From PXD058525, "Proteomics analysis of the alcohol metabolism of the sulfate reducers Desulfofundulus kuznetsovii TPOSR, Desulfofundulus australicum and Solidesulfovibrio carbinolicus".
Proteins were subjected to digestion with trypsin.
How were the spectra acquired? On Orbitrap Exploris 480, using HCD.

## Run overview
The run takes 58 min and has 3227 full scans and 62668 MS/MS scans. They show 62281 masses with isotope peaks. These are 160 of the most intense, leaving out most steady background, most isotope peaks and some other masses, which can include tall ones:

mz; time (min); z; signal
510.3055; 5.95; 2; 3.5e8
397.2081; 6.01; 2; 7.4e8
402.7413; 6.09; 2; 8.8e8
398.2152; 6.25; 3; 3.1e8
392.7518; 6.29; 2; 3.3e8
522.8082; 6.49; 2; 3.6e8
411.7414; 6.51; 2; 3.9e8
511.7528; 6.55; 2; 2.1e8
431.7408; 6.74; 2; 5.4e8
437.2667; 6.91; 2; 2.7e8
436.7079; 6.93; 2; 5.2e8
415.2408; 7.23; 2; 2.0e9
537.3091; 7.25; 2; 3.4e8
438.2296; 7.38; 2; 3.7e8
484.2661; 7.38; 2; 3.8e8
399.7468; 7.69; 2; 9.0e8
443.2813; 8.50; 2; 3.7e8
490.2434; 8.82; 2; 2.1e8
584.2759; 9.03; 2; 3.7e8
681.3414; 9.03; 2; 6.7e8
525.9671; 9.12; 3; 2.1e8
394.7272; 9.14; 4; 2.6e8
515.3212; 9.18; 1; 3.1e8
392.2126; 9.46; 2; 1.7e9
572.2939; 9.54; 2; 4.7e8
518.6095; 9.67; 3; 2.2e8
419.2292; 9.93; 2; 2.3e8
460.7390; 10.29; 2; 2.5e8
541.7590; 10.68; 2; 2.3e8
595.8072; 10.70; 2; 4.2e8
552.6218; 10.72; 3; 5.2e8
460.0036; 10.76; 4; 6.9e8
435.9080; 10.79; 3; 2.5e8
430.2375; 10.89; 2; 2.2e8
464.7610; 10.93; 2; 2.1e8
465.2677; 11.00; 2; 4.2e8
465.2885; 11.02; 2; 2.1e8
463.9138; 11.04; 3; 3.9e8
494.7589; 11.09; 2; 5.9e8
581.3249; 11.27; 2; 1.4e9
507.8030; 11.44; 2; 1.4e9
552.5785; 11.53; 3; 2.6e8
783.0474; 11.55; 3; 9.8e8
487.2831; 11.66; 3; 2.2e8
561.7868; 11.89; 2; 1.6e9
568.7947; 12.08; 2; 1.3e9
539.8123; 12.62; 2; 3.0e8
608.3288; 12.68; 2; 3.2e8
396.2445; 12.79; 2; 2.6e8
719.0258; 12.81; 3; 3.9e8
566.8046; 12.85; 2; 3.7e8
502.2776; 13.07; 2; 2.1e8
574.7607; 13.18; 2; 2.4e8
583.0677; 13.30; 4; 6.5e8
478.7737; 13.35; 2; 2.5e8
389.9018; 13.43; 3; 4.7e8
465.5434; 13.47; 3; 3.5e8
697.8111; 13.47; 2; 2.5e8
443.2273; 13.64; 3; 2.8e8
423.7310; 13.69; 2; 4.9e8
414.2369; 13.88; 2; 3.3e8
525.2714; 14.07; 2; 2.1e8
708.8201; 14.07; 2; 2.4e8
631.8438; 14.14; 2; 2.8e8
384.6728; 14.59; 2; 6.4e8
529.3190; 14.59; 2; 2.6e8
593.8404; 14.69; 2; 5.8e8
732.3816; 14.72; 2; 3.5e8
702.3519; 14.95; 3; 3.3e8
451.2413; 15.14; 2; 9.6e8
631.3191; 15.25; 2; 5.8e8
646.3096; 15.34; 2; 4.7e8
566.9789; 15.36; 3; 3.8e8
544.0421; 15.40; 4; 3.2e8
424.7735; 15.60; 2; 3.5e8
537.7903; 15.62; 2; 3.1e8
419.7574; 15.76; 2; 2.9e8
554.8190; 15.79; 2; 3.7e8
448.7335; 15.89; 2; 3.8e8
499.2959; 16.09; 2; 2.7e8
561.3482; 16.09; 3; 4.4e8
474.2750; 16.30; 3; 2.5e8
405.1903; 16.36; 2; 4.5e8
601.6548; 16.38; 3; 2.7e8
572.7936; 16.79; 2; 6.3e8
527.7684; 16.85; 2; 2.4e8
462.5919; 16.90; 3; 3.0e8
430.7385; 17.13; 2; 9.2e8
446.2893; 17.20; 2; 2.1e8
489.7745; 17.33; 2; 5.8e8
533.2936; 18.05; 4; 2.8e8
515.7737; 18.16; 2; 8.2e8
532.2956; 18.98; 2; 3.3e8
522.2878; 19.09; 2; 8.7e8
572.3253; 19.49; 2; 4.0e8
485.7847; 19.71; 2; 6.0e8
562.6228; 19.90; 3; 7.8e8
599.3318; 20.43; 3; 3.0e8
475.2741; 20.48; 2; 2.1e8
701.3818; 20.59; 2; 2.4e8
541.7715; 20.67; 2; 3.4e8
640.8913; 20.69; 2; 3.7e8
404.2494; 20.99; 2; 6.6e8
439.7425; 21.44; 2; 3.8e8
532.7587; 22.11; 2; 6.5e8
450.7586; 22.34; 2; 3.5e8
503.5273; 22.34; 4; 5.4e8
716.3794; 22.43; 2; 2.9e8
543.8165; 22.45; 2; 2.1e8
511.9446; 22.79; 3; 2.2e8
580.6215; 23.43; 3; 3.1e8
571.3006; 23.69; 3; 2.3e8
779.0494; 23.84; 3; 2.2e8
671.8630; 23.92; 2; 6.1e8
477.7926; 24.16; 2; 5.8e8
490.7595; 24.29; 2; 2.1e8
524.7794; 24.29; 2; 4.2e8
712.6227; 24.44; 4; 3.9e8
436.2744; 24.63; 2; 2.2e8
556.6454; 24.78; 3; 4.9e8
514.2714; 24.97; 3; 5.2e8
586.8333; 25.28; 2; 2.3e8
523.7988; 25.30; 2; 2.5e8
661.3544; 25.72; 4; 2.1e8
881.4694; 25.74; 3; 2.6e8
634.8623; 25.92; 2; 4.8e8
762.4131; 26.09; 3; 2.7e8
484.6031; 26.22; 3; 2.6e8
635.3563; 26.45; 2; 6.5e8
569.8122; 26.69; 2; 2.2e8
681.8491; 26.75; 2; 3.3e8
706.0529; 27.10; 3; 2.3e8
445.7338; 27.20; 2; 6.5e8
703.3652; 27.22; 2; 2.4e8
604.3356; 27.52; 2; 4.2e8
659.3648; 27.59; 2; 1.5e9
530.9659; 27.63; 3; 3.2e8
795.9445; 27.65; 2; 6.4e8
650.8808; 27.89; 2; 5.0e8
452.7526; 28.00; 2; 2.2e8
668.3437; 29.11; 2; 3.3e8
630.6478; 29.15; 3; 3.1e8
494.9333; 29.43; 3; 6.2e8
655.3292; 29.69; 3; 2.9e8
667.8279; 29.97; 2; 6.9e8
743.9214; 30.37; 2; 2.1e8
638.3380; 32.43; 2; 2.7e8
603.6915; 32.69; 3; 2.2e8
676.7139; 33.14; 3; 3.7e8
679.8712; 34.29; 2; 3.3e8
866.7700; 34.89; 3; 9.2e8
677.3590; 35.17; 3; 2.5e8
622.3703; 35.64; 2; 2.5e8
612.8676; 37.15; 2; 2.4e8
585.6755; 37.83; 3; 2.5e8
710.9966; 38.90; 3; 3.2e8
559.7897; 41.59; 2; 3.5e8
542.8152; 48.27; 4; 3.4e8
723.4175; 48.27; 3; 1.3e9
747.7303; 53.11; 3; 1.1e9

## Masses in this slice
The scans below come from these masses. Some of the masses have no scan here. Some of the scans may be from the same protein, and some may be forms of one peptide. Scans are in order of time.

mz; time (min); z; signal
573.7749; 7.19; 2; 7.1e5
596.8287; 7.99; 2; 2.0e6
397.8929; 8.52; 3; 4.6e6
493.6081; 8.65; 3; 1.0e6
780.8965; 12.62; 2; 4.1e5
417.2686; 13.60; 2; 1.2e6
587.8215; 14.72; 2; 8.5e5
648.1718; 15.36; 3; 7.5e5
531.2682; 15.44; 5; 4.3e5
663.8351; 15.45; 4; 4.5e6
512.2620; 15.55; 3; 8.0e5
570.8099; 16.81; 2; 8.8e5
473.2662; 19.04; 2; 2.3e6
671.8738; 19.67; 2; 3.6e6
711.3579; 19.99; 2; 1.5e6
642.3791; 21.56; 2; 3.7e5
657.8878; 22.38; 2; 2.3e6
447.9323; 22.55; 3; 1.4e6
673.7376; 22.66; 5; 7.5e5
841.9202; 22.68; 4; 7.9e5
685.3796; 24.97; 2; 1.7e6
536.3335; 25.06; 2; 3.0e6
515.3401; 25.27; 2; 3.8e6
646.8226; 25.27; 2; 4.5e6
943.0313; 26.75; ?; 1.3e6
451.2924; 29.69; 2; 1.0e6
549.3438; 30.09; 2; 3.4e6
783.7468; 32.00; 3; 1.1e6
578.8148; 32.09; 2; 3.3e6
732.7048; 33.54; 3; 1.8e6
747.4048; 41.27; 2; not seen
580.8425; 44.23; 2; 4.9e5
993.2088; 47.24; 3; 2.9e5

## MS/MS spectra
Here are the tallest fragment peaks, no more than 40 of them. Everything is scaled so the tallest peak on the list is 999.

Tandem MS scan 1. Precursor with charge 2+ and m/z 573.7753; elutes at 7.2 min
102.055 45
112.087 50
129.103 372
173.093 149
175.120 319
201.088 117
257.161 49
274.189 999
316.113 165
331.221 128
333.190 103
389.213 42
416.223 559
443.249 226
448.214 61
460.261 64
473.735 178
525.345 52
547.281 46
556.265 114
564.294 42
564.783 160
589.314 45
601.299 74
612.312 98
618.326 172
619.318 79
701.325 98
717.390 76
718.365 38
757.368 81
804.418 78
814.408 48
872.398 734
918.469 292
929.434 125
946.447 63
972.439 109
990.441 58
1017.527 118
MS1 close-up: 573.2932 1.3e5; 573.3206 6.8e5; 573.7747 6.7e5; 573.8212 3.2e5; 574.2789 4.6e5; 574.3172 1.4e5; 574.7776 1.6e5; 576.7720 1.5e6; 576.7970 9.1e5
Plausible peptides: {"AEDLEEERR": 0.99}
Peak identities: E immonium 102.06, R-NH3 immonium 112.09, a2+ 173.09, y1+ 175.12, b2+ 201.09, b3+ 316.11, y2+ 331.22, y6++ 416.22, y3+ 460.26, y7++ 473.74, y4+ 589.31, y5-NH3+ 701.33, y6-NH3+ 814.41, y7-NH3+ 929.43, y7+ 946.45, b8+ 972.44

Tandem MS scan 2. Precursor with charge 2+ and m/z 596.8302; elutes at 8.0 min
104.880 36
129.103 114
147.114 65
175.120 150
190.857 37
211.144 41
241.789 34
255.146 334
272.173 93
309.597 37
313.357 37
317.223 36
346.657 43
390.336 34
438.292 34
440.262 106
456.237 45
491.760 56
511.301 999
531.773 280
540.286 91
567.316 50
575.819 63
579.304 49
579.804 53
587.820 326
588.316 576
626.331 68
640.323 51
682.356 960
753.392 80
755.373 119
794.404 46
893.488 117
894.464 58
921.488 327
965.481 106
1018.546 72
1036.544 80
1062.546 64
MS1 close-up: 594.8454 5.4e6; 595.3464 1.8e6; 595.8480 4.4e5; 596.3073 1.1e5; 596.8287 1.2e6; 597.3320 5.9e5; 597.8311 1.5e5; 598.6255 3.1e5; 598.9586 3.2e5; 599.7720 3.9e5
Plausible peptides: {"LPAREDAPAPR": 0.99}
Peak identities: y1+ 175.12, b2+ 211.14, y2-NH3+ 255.15, y2+ 272.17, y4+ 440.26, y8++ 456.24, y9++ 491.76, y5+ 511.30, y10-NH3++ 531.77, y10++ 540.29, parent-H2O++ 587.82, parent-NH3++ 588.32, y6+ 626.33, b6+ 682.36, b7+ 753.39, y7+ 755.37, a9+ 893.49, b9+ 921.49, y9-NH3+ 965.48, y10-NH3+ 1062.55

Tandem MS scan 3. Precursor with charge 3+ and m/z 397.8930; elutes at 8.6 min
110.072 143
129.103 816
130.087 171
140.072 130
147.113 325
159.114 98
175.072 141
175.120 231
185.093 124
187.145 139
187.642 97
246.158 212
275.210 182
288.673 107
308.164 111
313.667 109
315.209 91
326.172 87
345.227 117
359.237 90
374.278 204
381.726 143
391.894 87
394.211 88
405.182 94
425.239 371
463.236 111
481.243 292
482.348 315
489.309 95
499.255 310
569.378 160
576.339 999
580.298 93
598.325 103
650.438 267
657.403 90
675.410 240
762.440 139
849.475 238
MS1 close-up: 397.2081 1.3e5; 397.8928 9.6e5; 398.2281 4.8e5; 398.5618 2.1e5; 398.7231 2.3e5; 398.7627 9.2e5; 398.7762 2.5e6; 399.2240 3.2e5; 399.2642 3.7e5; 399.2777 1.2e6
Plausible peptides: {"QTISSVSDVKK": 0.99}
Peak identities: y1-H2O+ 129.10, y1-NH3+ 130.09, y1+ 147.11, internal SS 175.07, y3++ 187.64, y2+ 275.21, y5++ 288.67, a3+ 315.21, b3-NH3+ 326.17, y3+ 374.28, y7++ 381.73, parent-H2O+++ 391.89, y8++ 425.24, y4+ 489.31, b5-H2O+ 499.26, y5+ 576.34, b6-H2O+ 598.33, y6-H2O+ 657.40, y6+ 675.41, y7+ 762.44, y8+ 849.48

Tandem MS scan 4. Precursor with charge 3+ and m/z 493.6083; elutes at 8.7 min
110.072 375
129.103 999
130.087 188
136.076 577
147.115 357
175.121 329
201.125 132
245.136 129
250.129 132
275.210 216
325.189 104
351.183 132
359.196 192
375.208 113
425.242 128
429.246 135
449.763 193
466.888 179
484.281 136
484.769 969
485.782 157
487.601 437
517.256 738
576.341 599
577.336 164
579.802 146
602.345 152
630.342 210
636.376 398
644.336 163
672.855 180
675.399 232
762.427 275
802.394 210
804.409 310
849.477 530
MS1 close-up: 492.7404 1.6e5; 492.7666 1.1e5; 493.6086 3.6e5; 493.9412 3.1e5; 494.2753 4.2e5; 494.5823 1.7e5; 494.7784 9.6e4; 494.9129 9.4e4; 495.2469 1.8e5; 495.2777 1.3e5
Relative to scan 3, the neutral mass is about 287.15 Da heavier. Shared peaks include that scan's y1+, y2+, y5+, y6+, y7+, y8+ and y8++.
Plausible peptides: {"MRQTISSVSDVKK": 0.99}
Peak identities: y1-H2O+ 129.10, y1-NH3+ 130.09, y1+ 147.12, internal IS 201.13, b4-H2O++ 250.13, y2+ 275.21, b6++ 359.20, y8++ 425.24, parent-H2O+++ 487.60, b4+ 517.26, y5+ 576.34, a5+ 602.35, b5+ 630.34, y6+ 675.40, y7+ 762.43, b7+ 804.41, y8+ 849.48

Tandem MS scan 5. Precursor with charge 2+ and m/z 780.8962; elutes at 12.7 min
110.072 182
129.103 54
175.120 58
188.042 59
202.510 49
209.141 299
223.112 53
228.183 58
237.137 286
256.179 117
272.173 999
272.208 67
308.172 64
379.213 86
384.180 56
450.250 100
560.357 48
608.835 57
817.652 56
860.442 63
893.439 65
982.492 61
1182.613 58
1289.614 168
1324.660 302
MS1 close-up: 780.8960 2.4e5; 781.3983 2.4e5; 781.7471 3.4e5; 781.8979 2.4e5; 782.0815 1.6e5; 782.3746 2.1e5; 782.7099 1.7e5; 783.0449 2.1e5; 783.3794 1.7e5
Plausible peptides: {"HVAAAEGEAGLAPDPR": 0.90}
Peak identities: H immonium 110.07, y1+ 175.12, a2+ 209.14, b2+ 237.14, y2+ 272.17, b3+ 308.17, b4+ 379.21, b5+ 450.25, y10+ 982.49, b14+ 1289.61, y14+ 1324.66

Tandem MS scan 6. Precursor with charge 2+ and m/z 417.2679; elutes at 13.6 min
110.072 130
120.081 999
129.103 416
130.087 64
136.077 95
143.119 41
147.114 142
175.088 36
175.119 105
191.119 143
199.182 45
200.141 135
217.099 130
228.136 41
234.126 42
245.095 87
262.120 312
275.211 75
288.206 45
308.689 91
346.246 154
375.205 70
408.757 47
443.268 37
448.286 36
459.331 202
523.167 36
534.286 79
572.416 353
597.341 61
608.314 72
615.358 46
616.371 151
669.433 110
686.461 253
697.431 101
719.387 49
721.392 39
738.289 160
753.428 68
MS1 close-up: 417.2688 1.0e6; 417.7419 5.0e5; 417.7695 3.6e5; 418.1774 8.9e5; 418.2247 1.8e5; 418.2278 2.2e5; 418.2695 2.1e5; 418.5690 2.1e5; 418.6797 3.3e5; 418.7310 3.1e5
Plausible peptides: {"FNLALKK": 0.98}
Peak identities: F immonium 120.08, y1-H2O+ 129.10, y1-NH3+ 130.09, y1+ 147.11, internal NL-CO 200.14, internal NL 228.14, a2+ 234.13, b2-NH3+ 245.10, b2+ 262.12, y2+ 275.21, b3+ 375.21, parent-NH3++ 408.76, y4+ 459.33, y5+ 572.42, y6-NH3+ 669.43, y6+ 686.46

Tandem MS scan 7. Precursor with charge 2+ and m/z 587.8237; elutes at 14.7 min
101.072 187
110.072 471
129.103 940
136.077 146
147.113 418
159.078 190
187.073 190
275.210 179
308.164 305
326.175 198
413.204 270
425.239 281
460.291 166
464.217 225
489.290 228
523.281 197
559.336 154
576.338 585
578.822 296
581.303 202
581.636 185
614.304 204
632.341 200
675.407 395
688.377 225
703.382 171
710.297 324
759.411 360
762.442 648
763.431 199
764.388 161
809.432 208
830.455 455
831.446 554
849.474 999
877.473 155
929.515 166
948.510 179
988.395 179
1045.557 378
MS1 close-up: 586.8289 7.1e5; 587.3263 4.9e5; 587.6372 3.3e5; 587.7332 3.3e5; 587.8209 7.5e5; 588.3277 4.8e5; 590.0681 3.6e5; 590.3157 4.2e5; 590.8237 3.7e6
Against scan 3, the neutral mass is about 17.02 Da lighter. Recurring here: scan 3's y1+, y2+, y5+, y6+, y7+, y8+ and y8++.
Plausible peptides: {"(-17.03)-QTISSVSDVKK": 0.99}
Peak identities: Q immonium 101.07, y1-H2O+ 129.10, y1+ 147.11, y2+ 275.21, b3-H2O+ 308.16, b3+ 326.18, b4+ 413.20, y8++ 425.24, y5+ 576.34, parent-H2O++ 578.82, b6-H2O+ 581.30, y6+ 675.41, y7+ 762.44, y8+ 849.47

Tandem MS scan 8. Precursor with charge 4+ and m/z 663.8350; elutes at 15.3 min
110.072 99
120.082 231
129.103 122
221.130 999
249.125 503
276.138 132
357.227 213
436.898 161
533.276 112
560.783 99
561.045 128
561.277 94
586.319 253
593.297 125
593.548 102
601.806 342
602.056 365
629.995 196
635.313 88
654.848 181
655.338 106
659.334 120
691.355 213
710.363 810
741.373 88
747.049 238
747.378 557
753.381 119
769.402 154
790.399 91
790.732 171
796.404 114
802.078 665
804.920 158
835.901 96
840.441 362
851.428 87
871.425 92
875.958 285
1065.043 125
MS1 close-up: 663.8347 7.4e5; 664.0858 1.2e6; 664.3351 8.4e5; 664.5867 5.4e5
Plausible peptides: {"TFFQGPSHAAAGTAHGQSADLTARPR": 0.90}
Peak identities: H immonium 110.07, F immonium 120.08, a2+ 221.13, b2+ 249.13, internal FQ 276.14, y6++ 357.23, y12+++ 436.90, y11++ 586.32, y24++++ 601.81, y24++++ isotope 602.06, y19+++ 630.00, y12++ 654.85, parent-H2O++++ 659.33, y21+++ 691.36, y22+++ 710.36, y15++ 769.40, y16-NH3++ 796.40, y24+++ 802.08, y16++ 804.92, y17++ 840.44, y18++ 875.96, y22++ 1065.04

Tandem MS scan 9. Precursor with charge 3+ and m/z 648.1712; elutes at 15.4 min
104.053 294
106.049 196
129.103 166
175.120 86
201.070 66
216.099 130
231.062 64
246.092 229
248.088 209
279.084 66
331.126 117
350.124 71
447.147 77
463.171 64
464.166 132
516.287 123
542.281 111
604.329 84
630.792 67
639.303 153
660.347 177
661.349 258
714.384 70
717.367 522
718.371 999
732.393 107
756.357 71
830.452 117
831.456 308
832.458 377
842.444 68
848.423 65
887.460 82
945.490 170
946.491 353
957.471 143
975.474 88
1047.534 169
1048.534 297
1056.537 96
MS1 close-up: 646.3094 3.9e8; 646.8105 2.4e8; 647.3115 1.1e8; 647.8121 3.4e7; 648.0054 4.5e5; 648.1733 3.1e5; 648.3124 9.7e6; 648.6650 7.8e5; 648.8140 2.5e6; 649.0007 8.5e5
Plausible peptides: unassigned

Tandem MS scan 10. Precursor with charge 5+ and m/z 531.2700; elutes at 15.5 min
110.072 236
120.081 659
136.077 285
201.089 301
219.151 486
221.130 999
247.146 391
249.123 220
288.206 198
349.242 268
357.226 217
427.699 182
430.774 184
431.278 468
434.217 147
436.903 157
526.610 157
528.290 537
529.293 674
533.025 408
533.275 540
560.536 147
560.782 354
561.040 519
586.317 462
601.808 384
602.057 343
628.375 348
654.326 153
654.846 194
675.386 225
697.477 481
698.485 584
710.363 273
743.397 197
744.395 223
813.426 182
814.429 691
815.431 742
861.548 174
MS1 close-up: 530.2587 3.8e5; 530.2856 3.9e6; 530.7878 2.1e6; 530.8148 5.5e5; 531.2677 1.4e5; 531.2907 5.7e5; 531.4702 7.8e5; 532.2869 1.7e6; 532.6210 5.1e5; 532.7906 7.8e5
Same neutral mass as scan 8, in a different charge state and at about the same time. Recurring here: scan 8's b2+, y6++, y11++, y12++, y12+++ and y22+++.
Plausible peptides: {"TFFQGPSHAAAGTAHGQSADLTARPR": 0.60}
Peak identities: H immonium 110.07, F immonium 120.08, a2+ 221.13, b2+ 249.12, y6++ 357.23, y12+++ 436.90, y11++ 586.32, y12++ 654.85, y22+++ 710.36

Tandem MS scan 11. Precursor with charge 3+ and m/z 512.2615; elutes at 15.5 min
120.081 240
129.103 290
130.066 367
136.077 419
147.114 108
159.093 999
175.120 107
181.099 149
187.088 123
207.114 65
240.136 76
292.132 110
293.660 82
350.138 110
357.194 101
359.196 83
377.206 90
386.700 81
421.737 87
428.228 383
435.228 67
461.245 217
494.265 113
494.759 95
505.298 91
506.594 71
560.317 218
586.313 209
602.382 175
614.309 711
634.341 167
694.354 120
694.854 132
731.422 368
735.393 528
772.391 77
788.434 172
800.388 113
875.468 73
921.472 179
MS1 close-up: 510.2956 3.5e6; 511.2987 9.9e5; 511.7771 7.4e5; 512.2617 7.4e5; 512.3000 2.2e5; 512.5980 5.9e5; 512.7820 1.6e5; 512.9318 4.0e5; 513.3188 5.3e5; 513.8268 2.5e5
Plausible peptides: {"RAEAWWTEKTEK": 0.99}
Peak identities: y1-H2O+ 129.10, y1+ 147.11, W immonium 159.09, b3+ 357.19, y3-H2O+ 359.20, y3+ 377.21, b4+ 428.23, y7++ 461.25, y4+ 505.30, a5+ 586.31, b5+ 614.31, y5+ 634.34, y6+ 735.39, a6+ 772.39, b6+ 800.39, y7+ 921.47
Probable second peptide in the scan: FSDIVASQR, 2+, precursor 511.77. Ions: y1+ 175.12, b3+ 350.14, y5+ 560.32, y7+ 788.43, y8+ 875.47

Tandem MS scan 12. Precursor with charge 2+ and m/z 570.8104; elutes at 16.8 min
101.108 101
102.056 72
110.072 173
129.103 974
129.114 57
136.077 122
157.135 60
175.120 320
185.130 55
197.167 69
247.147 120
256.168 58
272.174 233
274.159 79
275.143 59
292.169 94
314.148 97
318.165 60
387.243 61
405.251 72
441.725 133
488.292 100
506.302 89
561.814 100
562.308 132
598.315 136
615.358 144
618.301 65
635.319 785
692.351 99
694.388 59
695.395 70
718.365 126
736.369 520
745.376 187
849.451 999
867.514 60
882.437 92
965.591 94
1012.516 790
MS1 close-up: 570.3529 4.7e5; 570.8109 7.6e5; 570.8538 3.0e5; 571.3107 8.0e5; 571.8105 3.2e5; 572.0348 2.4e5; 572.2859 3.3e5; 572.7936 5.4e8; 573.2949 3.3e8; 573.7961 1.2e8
Plausible peptides: {"KYLTPSFER": 0.99}
Peak identities: a1+ 101.11, E immonium 102.06, R immonium 129.11, Y immonium 136.08, y1+ 175.12, b2-H2O+ 274.16, b2-NH3+ 275.14, b2+ 292.17, y5++ 318.17, b3-H2O+ 387.24, b3+ 405.25, b4-H2O+ 488.29, b4+ 506.30, y5-NH3+ 618.30, y5+ 635.32, y6-H2O+ 718.37, y6+ 736.37, y7+ 849.45, y8+ 1012.52

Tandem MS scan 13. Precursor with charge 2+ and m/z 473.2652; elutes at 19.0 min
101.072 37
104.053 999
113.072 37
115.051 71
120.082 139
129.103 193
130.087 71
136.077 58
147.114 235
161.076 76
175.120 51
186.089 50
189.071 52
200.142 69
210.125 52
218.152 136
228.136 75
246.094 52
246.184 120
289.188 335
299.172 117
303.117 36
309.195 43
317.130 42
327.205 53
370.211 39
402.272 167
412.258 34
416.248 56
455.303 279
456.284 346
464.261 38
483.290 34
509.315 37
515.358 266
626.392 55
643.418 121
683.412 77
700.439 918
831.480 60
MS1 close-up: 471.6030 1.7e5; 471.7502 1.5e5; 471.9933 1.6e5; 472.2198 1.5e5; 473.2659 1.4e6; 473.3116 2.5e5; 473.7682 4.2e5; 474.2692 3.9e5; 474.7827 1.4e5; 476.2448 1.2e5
Plausible peptides: {"GGMGQLIAAK": 0.99}
Peak identities: Q immonium 101.07, M immonium 104.05, b2+ 115.05, y1-H2O+ 129.10, y1-NH3+ 130.09, y1+ 147.11, internal GM-CO 161.08, internal GQ 186.09, internal GM 189.07, y2-H2O+ 200.14, y2+ 218.15, b3+ 246.09, y3+ 289.19, internal GQL 299.17, b4+ 303.12, internal MGQ 317.13, y4+ 402.27, internal GQLI 412.26, y8++ 416.25, parent-H2O++ 464.26, y5+ 515.36, y6-NH3+ 626.39, y6+ 643.42, y7-NH3+ 683.41, y7+ 700.44, y8+ 831.48

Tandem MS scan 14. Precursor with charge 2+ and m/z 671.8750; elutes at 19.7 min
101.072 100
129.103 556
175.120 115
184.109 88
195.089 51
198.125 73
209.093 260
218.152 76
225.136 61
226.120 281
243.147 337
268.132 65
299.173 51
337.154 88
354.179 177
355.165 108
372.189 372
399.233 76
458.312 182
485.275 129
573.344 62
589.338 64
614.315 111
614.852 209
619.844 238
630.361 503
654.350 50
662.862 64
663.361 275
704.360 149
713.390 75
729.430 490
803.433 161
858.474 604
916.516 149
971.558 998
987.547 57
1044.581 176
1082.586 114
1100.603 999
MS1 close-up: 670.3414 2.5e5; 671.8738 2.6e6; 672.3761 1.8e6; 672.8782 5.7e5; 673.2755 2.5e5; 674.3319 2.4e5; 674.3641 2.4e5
Plausible peptides: {"NKELEVGDVIAR": 0.99}
Peak identities: y1+ 175.12, b2-H2O+ 225.14, b2-NH3+ 226.12, b2+ 243.15, b3-H2O+ 354.18, b3-NH3+ 355.17, b3+ 372.19, y4+ 458.31, b4+ 485.28, y5+ 573.34, b5+ 614.32, y11++ 614.85, y6+ 630.36, parent-NH3++ 663.36, b6+ 713.39, y7+ 729.43, y8+ 858.47, y9+ 971.56, y10-H2O+ 1082.59, y10+ 1100.60

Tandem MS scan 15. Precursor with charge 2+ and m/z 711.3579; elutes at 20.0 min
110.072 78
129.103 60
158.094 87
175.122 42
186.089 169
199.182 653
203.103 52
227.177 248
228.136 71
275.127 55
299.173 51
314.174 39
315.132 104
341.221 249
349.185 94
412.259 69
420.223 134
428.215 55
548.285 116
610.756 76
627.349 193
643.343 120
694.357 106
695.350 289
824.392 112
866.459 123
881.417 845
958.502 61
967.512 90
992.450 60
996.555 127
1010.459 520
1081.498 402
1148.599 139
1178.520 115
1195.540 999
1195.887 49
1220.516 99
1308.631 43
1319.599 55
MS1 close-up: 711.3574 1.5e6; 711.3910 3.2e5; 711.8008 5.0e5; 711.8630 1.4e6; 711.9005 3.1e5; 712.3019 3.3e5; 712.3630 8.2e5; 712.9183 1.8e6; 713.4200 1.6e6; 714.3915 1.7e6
Plausible peptides: {"IINAEGEFQASSR": 0.99}
Peak identities: y1-NH3+ 158.09, y1+ 175.12, internal NA 186.09, a2+ 199.18, b2+ 227.18, internal IN 228.14, internal INA 299.17, internal NAE 315.13, b3+ 341.22, y3+ 349.19, b4+ 412.26, y4+ 420.22, internal INAE 428.22, y5+ 548.29, y6+ 695.35, y7+ 824.39, y8+ 881.42, y9-H2O+ 992.45, y9+ 1010.46, y10+ 1081.50, y11-NH3+ 1178.52, y11+ 1195.54, y12+ 1308.63

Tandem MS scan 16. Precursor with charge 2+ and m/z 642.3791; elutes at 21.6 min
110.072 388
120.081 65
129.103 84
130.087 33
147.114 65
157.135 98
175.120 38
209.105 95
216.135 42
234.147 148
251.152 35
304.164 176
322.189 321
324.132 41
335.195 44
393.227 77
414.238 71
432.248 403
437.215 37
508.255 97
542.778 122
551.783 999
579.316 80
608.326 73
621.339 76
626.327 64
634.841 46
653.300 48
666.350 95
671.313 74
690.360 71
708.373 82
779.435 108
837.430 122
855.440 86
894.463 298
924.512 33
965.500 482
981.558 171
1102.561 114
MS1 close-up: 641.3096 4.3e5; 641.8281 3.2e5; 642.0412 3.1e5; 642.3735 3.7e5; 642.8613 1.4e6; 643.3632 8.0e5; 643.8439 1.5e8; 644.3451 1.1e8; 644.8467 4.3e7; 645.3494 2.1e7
Plausible peptides: no confident match

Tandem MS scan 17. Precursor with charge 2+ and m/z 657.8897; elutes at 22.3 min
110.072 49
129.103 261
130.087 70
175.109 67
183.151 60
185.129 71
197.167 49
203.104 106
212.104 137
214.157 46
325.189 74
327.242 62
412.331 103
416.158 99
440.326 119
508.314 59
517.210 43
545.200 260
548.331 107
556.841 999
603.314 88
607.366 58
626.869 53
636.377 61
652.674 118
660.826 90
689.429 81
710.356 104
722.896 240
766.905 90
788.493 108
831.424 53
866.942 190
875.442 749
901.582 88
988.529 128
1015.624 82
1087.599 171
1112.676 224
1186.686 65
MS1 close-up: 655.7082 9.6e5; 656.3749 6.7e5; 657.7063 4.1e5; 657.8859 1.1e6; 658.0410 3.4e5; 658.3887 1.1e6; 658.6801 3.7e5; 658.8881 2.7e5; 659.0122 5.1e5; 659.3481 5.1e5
Plausible peptides: {"TTPNLVEKLTAK": 0.99}
Peak identities: y1-H2O+ 129.10, y1-NH3+ 130.09, a2+ 175.11, b2+ 203.10, internal PNL 325.19, y9++ 508.31, y10-NH3++ 548.33, y10++ 556.84, y11++ 607.37, y6+ 689.43, y7+ 788.49, y8+ 901.58, y9+ 1015.62, y10+ 1112.68

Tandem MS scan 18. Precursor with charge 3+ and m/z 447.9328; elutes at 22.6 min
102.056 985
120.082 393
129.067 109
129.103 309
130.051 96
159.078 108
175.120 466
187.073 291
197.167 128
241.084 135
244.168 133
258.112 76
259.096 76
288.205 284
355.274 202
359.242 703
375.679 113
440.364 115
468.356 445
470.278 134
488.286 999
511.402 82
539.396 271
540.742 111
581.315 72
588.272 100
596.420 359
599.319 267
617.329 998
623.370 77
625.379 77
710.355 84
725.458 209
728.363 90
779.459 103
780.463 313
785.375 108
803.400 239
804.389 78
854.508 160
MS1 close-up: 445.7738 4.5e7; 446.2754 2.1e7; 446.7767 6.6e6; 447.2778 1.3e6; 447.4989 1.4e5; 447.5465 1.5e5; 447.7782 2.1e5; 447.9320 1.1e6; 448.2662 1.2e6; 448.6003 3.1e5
Plausible peptides: {"KLLLAGEEEALR": 0.99}
Peak identities: E immonium 102.06, internal AG 129.07, internal GE-CO 159.08, y1+ 175.12, internal GE 187.07, internal EE-H2O 241.08, internal AGE 258.11, internal EE 259.10, y2+ 288.21, b3+ 355.27, y3+ 359.24, a4+ 440.36, b4+ 468.36, y4-H2O+ 470.28, y4+ 488.29, a5+ 511.40, b5+ 539.40, b6+ 596.42, y5-H2O+ 599.32, y5+ 617.33, b7+ 725.46, y6-H2O+ 728.36, y7-H2O+ 785.38, y7+ 803.40, b8+ 854.51

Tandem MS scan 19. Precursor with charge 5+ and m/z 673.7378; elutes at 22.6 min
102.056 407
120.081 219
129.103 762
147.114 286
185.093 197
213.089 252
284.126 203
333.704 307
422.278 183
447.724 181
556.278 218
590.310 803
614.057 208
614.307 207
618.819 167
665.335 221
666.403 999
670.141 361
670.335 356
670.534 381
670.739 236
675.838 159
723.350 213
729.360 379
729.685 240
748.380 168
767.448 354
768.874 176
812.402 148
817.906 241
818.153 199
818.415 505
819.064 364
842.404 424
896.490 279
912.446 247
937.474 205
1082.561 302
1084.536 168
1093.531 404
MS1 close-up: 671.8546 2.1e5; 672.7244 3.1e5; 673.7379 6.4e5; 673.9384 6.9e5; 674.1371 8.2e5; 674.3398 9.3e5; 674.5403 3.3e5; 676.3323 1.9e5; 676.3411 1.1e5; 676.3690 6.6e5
Plausible peptides: {"PDTNKPATSPSTQEKVFGEGGGPGEETPFFKK": 0.90}
Peak identities: E immonium 102.06, F immonium 120.08, y1-H2O+ 129.10, y1+ 147.11, a2+ 185.09, b2+ 213.09, internal PGE 284.13, y5++ 333.70, y3+ 422.28, b9-H2O++ 447.72, b5+ 556.28, y10++ 590.31, y11++ 618.82, y5+ 666.40, parent-H2O^5 670.14, parent-NH3^5 670.34, parent-NH3^5 isotope 670.53, parent-NH3^5 2nd isotope 670.74, y13++ 675.84, y20+++ 723.35, b22+++ 729.36, y6+ 767.45, y15++ 768.87, y23+++ 818.42, y16++ 842.40, y7+ 896.49, b9+ 912.45, y9+ 1082.56, y20++ 1084.54, b22++ 1093.53

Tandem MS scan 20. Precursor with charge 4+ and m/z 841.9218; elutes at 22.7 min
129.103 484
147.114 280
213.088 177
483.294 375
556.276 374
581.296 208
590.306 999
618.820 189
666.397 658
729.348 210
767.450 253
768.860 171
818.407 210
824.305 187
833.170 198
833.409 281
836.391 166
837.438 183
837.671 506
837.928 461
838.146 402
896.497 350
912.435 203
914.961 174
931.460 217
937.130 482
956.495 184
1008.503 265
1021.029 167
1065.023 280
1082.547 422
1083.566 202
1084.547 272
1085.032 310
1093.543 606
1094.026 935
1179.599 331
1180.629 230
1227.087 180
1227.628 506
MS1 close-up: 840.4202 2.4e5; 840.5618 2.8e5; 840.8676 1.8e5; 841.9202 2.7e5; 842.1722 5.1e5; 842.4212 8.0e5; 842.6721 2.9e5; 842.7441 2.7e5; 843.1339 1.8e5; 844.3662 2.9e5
Same neutral mass as scan 19, at another charge and at about the same time. Shared peaks include that scan's y6+, y7+, y9+, y10++, y11++, y15++, y20++ and y23+++.
Plausible peptides: {"PDTNKPATSPSTQEKVFGEGGGPGEETPFFKK": 0.90}
Peak identities: y1-H2O+ 129.10, y1+ 147.11, b2+ 213.09, b5+ 556.28, y10-H2O++ 581.30, y10++ 590.31, y11++ 618.82, y5+ 666.40, b22+++ 729.35, y6+ 767.45, y15++ 768.86, y23+++ 818.41, y16-H2O++ 833.41, parent-NH3++++ 837.67, parent-NH3++++ isotope 837.93, y7+ 896.50, b9+ 912.44, b17++ 914.96, y27+++ 937.13, y8-NH3+ 1008.50, b21++ 1065.02, y9+ 1082.55, y20++ 1084.55, b22++ 1093.54, y10+ 1179.60, y23++ 1227.09

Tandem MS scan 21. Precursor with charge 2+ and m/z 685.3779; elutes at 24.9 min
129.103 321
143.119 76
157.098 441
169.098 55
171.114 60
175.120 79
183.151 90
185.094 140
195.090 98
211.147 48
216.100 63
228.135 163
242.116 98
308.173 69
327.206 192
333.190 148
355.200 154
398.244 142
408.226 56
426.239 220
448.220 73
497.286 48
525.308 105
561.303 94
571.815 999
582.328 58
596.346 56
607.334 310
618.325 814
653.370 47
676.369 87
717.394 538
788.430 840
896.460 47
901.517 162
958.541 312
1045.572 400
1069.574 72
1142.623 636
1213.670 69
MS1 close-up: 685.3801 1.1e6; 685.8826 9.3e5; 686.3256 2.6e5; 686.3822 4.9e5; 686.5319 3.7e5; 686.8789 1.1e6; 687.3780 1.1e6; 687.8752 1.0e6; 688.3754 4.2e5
Plausible peptides: {"GVAPSGLAVGLDASR": 0.99}
Peak identities: a2+ 129.10, internal VA-CO 143.12, b2+ 157.10, internal AP 169.10, internal VA 171.11, y1+ 175.12, internal PS 185.09, b3+ 228.14, internal PSG 242.12, y3+ 333.19, internal VAPS 355.20, internal PSGLA 426.24, y4+ 448.22, internal PSGLAV 525.31, y5+ 561.30, y12++ 571.82, b7+ 582.33, y13++ 607.33, y6+ 618.33, b8+ 653.37, parent-H2O++ 676.37, y7+ 717.39, y8+ 788.43, y9+ 901.52, y10+ 958.54, y11+ 1045.57, y12+ 1142.62, y13+ 1213.67

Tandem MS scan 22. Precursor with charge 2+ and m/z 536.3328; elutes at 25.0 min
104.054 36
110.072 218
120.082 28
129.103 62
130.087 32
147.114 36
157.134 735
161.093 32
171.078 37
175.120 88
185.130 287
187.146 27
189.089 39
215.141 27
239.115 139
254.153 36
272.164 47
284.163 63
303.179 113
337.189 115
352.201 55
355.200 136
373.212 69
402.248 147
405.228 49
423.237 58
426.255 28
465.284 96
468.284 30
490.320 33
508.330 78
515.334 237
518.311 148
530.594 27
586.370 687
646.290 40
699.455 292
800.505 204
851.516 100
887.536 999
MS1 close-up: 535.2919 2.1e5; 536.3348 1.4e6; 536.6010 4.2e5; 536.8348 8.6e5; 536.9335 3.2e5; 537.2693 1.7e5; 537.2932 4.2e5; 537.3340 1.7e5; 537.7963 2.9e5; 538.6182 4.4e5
Plausible peptides: {"AISTIALVGAR": 0.99}
Peak identities: a2+ 157.13, internal ST-CO 161.09, internal ST-H2O 171.08, y1+ 175.12, b2+ 185.13, internal TI-CO 187.15, internal ST 189.09, internal TI 215.14, b3-H2O+ 254.15, b3+ 272.16, y3+ 303.18, b4-H2O+ 355.20, b4+ 373.21, y4+ 402.25, b5-H2O+ 468.28, y5+ 515.33, y6+ 586.37, y7+ 699.46, y8+ 800.51, y9+ 887.54

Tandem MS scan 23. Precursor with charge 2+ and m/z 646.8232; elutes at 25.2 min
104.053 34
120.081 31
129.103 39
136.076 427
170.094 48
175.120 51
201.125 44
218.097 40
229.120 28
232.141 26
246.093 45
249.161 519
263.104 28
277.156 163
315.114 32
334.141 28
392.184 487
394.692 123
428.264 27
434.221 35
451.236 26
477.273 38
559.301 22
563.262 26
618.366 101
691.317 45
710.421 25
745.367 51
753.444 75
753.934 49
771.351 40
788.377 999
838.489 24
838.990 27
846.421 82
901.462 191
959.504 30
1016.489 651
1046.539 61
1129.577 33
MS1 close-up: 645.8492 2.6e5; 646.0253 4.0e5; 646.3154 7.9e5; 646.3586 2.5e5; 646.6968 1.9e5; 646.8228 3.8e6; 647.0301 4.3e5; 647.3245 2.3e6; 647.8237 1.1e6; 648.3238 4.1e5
Plausible peptides: {"YIDLPQEMQR": 0.99}
Peak identities: M immonium 104.05, Y immonium 136.08, y1+ 175.12, internal ID-CO 201.13, internal ID 229.12, a2+ 249.16, b2+ 277.16, b3+ 392.18, y6++ 394.69, y3+ 434.22, y7++ 451.24, y4+ 563.26, y5+ 691.32, y6-NH3+ 771.35, y6+ 788.38, y7+ 901.46, y8+ 1016.49, y9+ 1129.58
Probable second peptide in the scan: NMSLTGEMPGVR, 2+, precursor 646.31. Ions: b2+ 246.09, y4+ 428.26, y5+ 559.30, y7+ 745.37, y8+ 846.42, y9+ 959.50, y10+ 1046.54

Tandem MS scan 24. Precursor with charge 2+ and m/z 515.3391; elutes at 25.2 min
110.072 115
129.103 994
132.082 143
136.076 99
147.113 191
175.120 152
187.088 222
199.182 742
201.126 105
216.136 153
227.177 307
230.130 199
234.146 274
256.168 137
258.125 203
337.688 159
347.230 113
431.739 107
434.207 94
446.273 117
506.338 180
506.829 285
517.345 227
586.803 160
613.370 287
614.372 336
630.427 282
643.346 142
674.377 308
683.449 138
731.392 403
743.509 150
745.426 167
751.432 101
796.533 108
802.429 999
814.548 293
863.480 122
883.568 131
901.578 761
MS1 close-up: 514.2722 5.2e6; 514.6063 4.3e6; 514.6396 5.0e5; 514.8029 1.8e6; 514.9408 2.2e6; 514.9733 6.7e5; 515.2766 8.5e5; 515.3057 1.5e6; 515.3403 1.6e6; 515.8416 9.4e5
Plausible peptides: {"KSAILGLLSK": 0.99}
Peak identities: y1-H2O+ 129.10, y1+ 147.11, b2+ 216.14, y2+ 234.15, y3+ 347.23, parent-H2O++ 506.34, parent-NH3++ 506.83, y6+ 630.43, b7+ 683.45, y7+ 743.51, b8+ 796.53, y8+ 814.55, b9+ 883.57, y9+ 901.58

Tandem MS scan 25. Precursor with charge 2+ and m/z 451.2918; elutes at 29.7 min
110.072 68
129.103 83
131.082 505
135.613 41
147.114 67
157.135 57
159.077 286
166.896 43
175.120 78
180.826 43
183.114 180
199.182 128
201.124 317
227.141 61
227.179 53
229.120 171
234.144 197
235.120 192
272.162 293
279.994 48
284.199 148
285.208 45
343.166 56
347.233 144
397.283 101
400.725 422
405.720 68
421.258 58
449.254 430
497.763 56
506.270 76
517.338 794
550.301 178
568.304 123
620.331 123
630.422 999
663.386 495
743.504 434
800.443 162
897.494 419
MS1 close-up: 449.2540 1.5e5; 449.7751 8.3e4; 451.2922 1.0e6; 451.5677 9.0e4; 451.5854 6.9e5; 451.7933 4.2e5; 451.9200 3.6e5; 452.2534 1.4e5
Relative to scan 24, the neutral mass is about 128.09 Da lighter. Recurring here: that scan's y1+, y2+, y3+, y6+ and y7+.
Plausible peptides: {"SAILGLLSK": 0.99}
Peak identities: y1-H2O+ 129.10, a2+ 131.08, y1+ 147.11, b2+ 159.08, internal LS-H2O 183.11, internal LS 201.12, y2+ 234.14, b3+ 272.16, internal ILG 284.20, y3+ 347.23, internal ILGL 397.28, y5+ 517.34, y6+ 630.42, y7+ 743.50

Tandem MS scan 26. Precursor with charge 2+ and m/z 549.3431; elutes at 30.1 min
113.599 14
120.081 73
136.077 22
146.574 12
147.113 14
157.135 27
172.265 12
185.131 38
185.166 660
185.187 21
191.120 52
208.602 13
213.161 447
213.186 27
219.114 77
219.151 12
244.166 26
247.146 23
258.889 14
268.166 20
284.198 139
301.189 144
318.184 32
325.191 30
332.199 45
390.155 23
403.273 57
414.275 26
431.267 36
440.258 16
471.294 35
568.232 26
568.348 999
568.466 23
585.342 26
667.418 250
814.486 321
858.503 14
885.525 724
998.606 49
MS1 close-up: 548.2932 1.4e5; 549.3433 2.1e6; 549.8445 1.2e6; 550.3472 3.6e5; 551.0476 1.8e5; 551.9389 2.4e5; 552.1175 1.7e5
Plausible peptides: {"VLAFVPGIGPK": 0.99}
Peak identities: F immonium 120.08, y1+ 147.11, internal LA-CO 157.14, internal LA 185.13, a2+ 185.17, internal AF-CO 191.12, b2+ 213.16, internal AF 219.11, internal FV-CO 219.15, y2+ 244.17, internal FV 247.15, internal PGI 268.17, b3+ 284.20, y3+ 301.19, internal AFV 318.18, internal PGIG 325.19, internal LAF 332.20, a4+ 403.27, y4+ 414.28, b4+ 431.27, y5+ 471.29, y6+ 568.35, y7+ 667.42, y8+ 814.49, y9+ 885.53, y10+ 998.61

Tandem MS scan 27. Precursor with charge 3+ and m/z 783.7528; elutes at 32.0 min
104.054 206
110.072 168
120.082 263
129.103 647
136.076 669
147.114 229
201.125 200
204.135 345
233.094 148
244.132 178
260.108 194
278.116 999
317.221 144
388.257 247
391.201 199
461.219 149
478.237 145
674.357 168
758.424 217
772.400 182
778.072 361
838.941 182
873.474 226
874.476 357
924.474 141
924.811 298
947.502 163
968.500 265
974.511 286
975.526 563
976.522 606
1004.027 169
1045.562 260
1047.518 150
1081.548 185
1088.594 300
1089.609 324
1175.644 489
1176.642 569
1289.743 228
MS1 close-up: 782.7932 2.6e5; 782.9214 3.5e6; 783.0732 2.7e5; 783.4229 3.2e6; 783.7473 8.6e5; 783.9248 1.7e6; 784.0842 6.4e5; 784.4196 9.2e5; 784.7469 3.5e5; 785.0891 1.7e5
Plausible peptides: {"DKVNEQVQTILDAHTGPWGIK": 0.90}
Peak identities: H immonium 110.07, y1-H2O+ 129.10, y1+ 147.11, b2+ 244.13, y3+ 317.22, y7+ 758.42, parent-NH3+++ 778.07, y16-H2O++ 873.47, y18++ 1004.03, y10+ 1081.55

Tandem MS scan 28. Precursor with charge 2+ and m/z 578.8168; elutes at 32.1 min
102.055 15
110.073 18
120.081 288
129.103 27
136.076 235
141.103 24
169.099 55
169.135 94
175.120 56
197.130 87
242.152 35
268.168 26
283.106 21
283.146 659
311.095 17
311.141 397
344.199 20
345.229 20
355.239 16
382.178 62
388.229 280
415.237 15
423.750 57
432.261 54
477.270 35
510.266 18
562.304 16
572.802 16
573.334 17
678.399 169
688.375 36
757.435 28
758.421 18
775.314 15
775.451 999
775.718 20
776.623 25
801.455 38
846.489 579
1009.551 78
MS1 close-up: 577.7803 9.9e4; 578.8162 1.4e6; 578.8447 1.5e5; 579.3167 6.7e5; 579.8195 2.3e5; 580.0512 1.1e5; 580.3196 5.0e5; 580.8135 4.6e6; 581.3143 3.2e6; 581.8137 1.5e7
Plausible peptides: {"FYAPVFSGIR": 0.99}
Peak identities: F immonium 120.08, Y immonium 136.08, internal AP-CO 141.10, internal AP 169.10, internal PV-CO 169.14, y1+ 175.12, internal PV 197.13, internal APV 268.17, a2+ 283.15, b2+ 311.14, internal PVF 344.20, y3+ 345.23, b3+ 382.18, y7++ 388.23, y4-NH3+ 415.24, y8++ 423.75, y4+ 432.26, y5-NH3+ 562.30, y6+ 678.40, y7-H2O+ 757.44, y7-NH3+ 758.42, y7+ 775.45, y8+ 846.49, y9+ 1009.55

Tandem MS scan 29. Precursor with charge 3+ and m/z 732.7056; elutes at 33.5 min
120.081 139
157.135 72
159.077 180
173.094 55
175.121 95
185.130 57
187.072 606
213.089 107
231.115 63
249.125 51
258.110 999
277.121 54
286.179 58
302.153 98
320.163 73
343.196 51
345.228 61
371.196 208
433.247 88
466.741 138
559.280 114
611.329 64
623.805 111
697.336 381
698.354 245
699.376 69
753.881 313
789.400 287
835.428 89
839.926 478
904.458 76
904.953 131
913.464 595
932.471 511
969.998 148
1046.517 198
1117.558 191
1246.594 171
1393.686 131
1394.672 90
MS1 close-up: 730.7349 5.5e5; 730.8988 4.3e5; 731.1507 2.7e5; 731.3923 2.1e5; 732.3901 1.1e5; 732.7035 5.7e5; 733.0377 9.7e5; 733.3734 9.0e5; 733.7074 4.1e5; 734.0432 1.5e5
Plausible peptides: {"DAALFTALFEANPHSHEAVR": 0.99}
Peak identities: F immonium 120.08, internal AL-CO 157.14, a2+ 159.08, internal TA 173.09, y1+ 175.12, internal AL 185.13, b2+ 187.07, internal FT-H2O 231.12, internal FT 249.13, b3+ 258.11, internal FE 277.12, internal TAL 286.18, internal FTA-H2O 302.15, internal FTA 320.16, y3+ 345.23, b4+ 371.20, internal ALFT 433.25, y8++ 466.74, y10++ 559.28, y5+ 611.33, y11++ 623.81, y12++ 697.34, y6+ 698.35, y13++ 753.88, y14++ 789.40, y7+ 835.43, y15++ 839.93, y16-H2O++ 904.46, y16-NH3++ 904.95, y16++ 913.46, y8+ 932.47, y17++ 970.00, y9+ 1046.52, y10+ 1117.56, y11+ 1246.59, y12+ 1393.69

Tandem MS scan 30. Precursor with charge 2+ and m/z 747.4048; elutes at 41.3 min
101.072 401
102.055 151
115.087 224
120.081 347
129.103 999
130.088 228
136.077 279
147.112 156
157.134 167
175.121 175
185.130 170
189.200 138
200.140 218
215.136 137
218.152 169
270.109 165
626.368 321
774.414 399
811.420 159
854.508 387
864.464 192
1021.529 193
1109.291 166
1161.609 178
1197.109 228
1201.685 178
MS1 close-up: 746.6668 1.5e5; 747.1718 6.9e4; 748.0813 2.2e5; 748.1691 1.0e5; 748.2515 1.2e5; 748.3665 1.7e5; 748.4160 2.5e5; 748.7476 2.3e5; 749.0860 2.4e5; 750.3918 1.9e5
Plausible peptides: unknown

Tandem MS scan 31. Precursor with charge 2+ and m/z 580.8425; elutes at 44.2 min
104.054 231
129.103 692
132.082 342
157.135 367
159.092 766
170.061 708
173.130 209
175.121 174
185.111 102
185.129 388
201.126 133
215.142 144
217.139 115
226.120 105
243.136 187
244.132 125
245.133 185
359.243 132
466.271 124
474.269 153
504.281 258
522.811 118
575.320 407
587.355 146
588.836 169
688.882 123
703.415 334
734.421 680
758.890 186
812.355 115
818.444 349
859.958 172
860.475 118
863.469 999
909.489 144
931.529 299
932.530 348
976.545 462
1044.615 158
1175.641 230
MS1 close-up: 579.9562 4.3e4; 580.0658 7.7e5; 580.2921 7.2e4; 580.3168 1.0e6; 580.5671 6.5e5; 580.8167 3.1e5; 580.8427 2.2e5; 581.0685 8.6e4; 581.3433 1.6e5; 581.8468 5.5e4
Plausible peptides: {"ALIEFLDALR": 0.99}
Peak identities: a2+ 157.14, y1+ 175.12, b2+ 185.13, y3+ 359.24, y4+ 474.27, y5+ 587.36, y6+ 734.42, y7+ 863.47, y8+ 976.55
Probable second peptide in the scan: WADKVGGDISIMLLDKASLER, 4+, precursor 580.06. Ions: y4+ 504.28, y5+ 575.32, y6+ 703.42, y7+ 818.44, y8+ 931.53, y9+ 1044.62

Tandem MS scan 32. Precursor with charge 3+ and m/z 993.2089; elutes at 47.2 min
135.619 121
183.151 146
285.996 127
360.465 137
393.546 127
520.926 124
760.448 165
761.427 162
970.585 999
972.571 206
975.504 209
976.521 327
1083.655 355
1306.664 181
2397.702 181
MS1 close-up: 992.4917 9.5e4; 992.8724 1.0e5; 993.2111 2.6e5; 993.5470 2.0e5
Plausible peptides: {"YLQTIREMAAESQASTILPIPLDFIR via the M+1 peak": 0.60}
Peak identities: y6+ 760.45, y8+ 970.59, y9+ 1083.66, b11+ 1306.66

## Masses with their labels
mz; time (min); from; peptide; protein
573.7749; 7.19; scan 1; AEDLEEERR; DNA 3'-5' helicase (A0A4P6HNJ3)
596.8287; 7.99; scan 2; LPAREDAPAPR; DNA 3'-5' helicase (A0A4P6HNJ3)
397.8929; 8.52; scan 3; QTISSVSDVKK; Uncharacterized protein (A0A4P6HS32)
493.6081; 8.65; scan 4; MRQTISSVSDVKK; Uncharacterized protein (A0A4P6HS32)
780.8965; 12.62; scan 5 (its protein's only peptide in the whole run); HVAAAEGEAGLAPDPR; DUF448 domain-containing protein (A0A4P6HZM4) (rests on one peptide)
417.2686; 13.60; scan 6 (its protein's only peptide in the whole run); FNLALKK; N-acetylmuramoyl-L-alanine amidase (A0A1M4V106) (rests on one peptide)
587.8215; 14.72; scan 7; (-17.03)-QTISSVSDVKK; Uncharacterized protein (A0A4P6HS32)
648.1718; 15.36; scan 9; unknown; -
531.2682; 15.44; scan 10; TFFQGPSHAAAGTAHGQSADLTARPR (uncertain); Band 7 domain-containing protein (A0A4P6HWR8), if the peptide is right
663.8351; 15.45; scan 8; TFFQGPSHAAAGTAHGQSADLTARPR; Band 7 domain-containing protein (A0A4P6HWR8)
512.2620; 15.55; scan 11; RAEAWWTEKTEK; Prephenate dehydrogenase/arogenate dehydrogenase family protein (A0A4P6HNZ2)
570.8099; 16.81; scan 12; KYLTPSFER; Prephenate dehydrogenase/arogenate dehydrogenase family protein (A0A4P6HNZ2)
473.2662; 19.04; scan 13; GGMGQLIAAK; Prephenate dehydrogenase/arogenate dehydrogenase family protein (A0A4P6HNZ2)
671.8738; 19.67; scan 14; NKELEVGDVIAR; DNA 3'-5' helicase (A0A4P6HNJ3)
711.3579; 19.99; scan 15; IINAEGEFQASSR; Band 7 domain-containing protein (A0A4P6HWR8)
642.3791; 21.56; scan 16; unknown; -
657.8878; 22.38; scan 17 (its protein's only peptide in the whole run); TTPNLVEKLTAK; Lactate utilization protein (A0A4P6HJX9) (rests on one peptide)
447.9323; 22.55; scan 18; KLLLAGEEEALR; Uncharacterized protein (A0A4P6HS32)
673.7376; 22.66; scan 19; PDTNKPATSPSTQEKVFGEGGGPGEETPFFKK; Prephenate dehydrogenase/arogenate dehydrogenase family protein (A0A4P6HNZ2)
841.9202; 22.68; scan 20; PDTNKPATSPSTQEKVFGEGGGPGEETPFFKK; Prephenate dehydrogenase/arogenate dehydrogenase family protein (A0A4P6HNZ2)
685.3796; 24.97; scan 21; GVAPSGLAVGLDASR; Ubiquinone/menaquinone biosynthesis protein (A0A4P6HP89)
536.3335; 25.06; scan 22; AISTIALVGAR; Prephenate dehydrogenase/arogenate dehydrogenase family protein (A0A4P6HNZ2)
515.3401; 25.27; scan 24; KSAILGLLSK; DNA 3'-5' helicase (A0A4P6HNJ3)
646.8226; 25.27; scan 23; YIDLPQEMQR; Band 7 domain-containing protein (A0A4P6HWR8)
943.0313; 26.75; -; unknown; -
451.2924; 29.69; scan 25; SAILGLLSK; DNA 3'-5' helicase (A0A4P6HNJ3)
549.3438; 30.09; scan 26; VLAFVPGIGPK; DNA 3'-5' helicase (A0A4P6HNJ3)
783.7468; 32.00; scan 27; DKVNEQVQTILDAHTGPWGIK; Band 7 domain-containing protein (A0A4P6HWR8)
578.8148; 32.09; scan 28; FYAPVFSGIR; Uncharacterized protein (A0A4P6HS32)
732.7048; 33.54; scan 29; DAALFTALFEANPHSHEAVR; Prephenate dehydrogenase/arogenate dehydrogenase family protein (A0A4P6HNZ2)
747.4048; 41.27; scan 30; unknown; -
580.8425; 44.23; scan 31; ALIEFLDALR; DNA 3'-5' helicase (A0A4P6HNJ3)
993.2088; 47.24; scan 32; YLQTIREMAAESQASTILPIPLDFIR via the M+1 peak (uncertain); Band 7 domain-containing protein (A0A4P6HWR8), if the peptide is right

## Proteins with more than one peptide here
- Scans 1, 2, 14, 24, 25, 26 and 31: 7 peptides of DNA 3'-5' helicase (C3Y92_16885, A0A4P6HNJ3, Solidesulfovibrio carbinolicus). These scans cover residues 141-150, 153-164, 415-425, 454-463, 571-579 and 671-681 of its 738 residues.
- Scans 3, 4, 7, 18 and 28: 4 peptides of Uncharacterized protein (C3Y92_13295, A0A4P6HS32, Solidesulfovibrio carbinolicus). These scans cover residues 1-13, 20-31 and 246-255 of its 333 residues.
- Scans 8, 15, 23 and 27: 4 peptides of Band 7 domain-containing protein (C3Y92_00050, A0A4P6HWR8, Solidesulfovibrio carbinolicus). These scans cover residues 131-151, 159-168, 184-196 and 241-266 of its 286 residues. Scans 10 and 32 may belong here too.
- Scans 11, 12, 13, 19, 20, 22 and 29: 6 peptides of Prephenate dehydrogenase/arogenate dehydrogenase family protein (C3Y92_17740, A0A4P6HNZ2, Solidesulfovibrio carbinolicus). These scans cover residues 2-33, 43-63, 226-234, 246-265 and 285-296 of its 300 residues.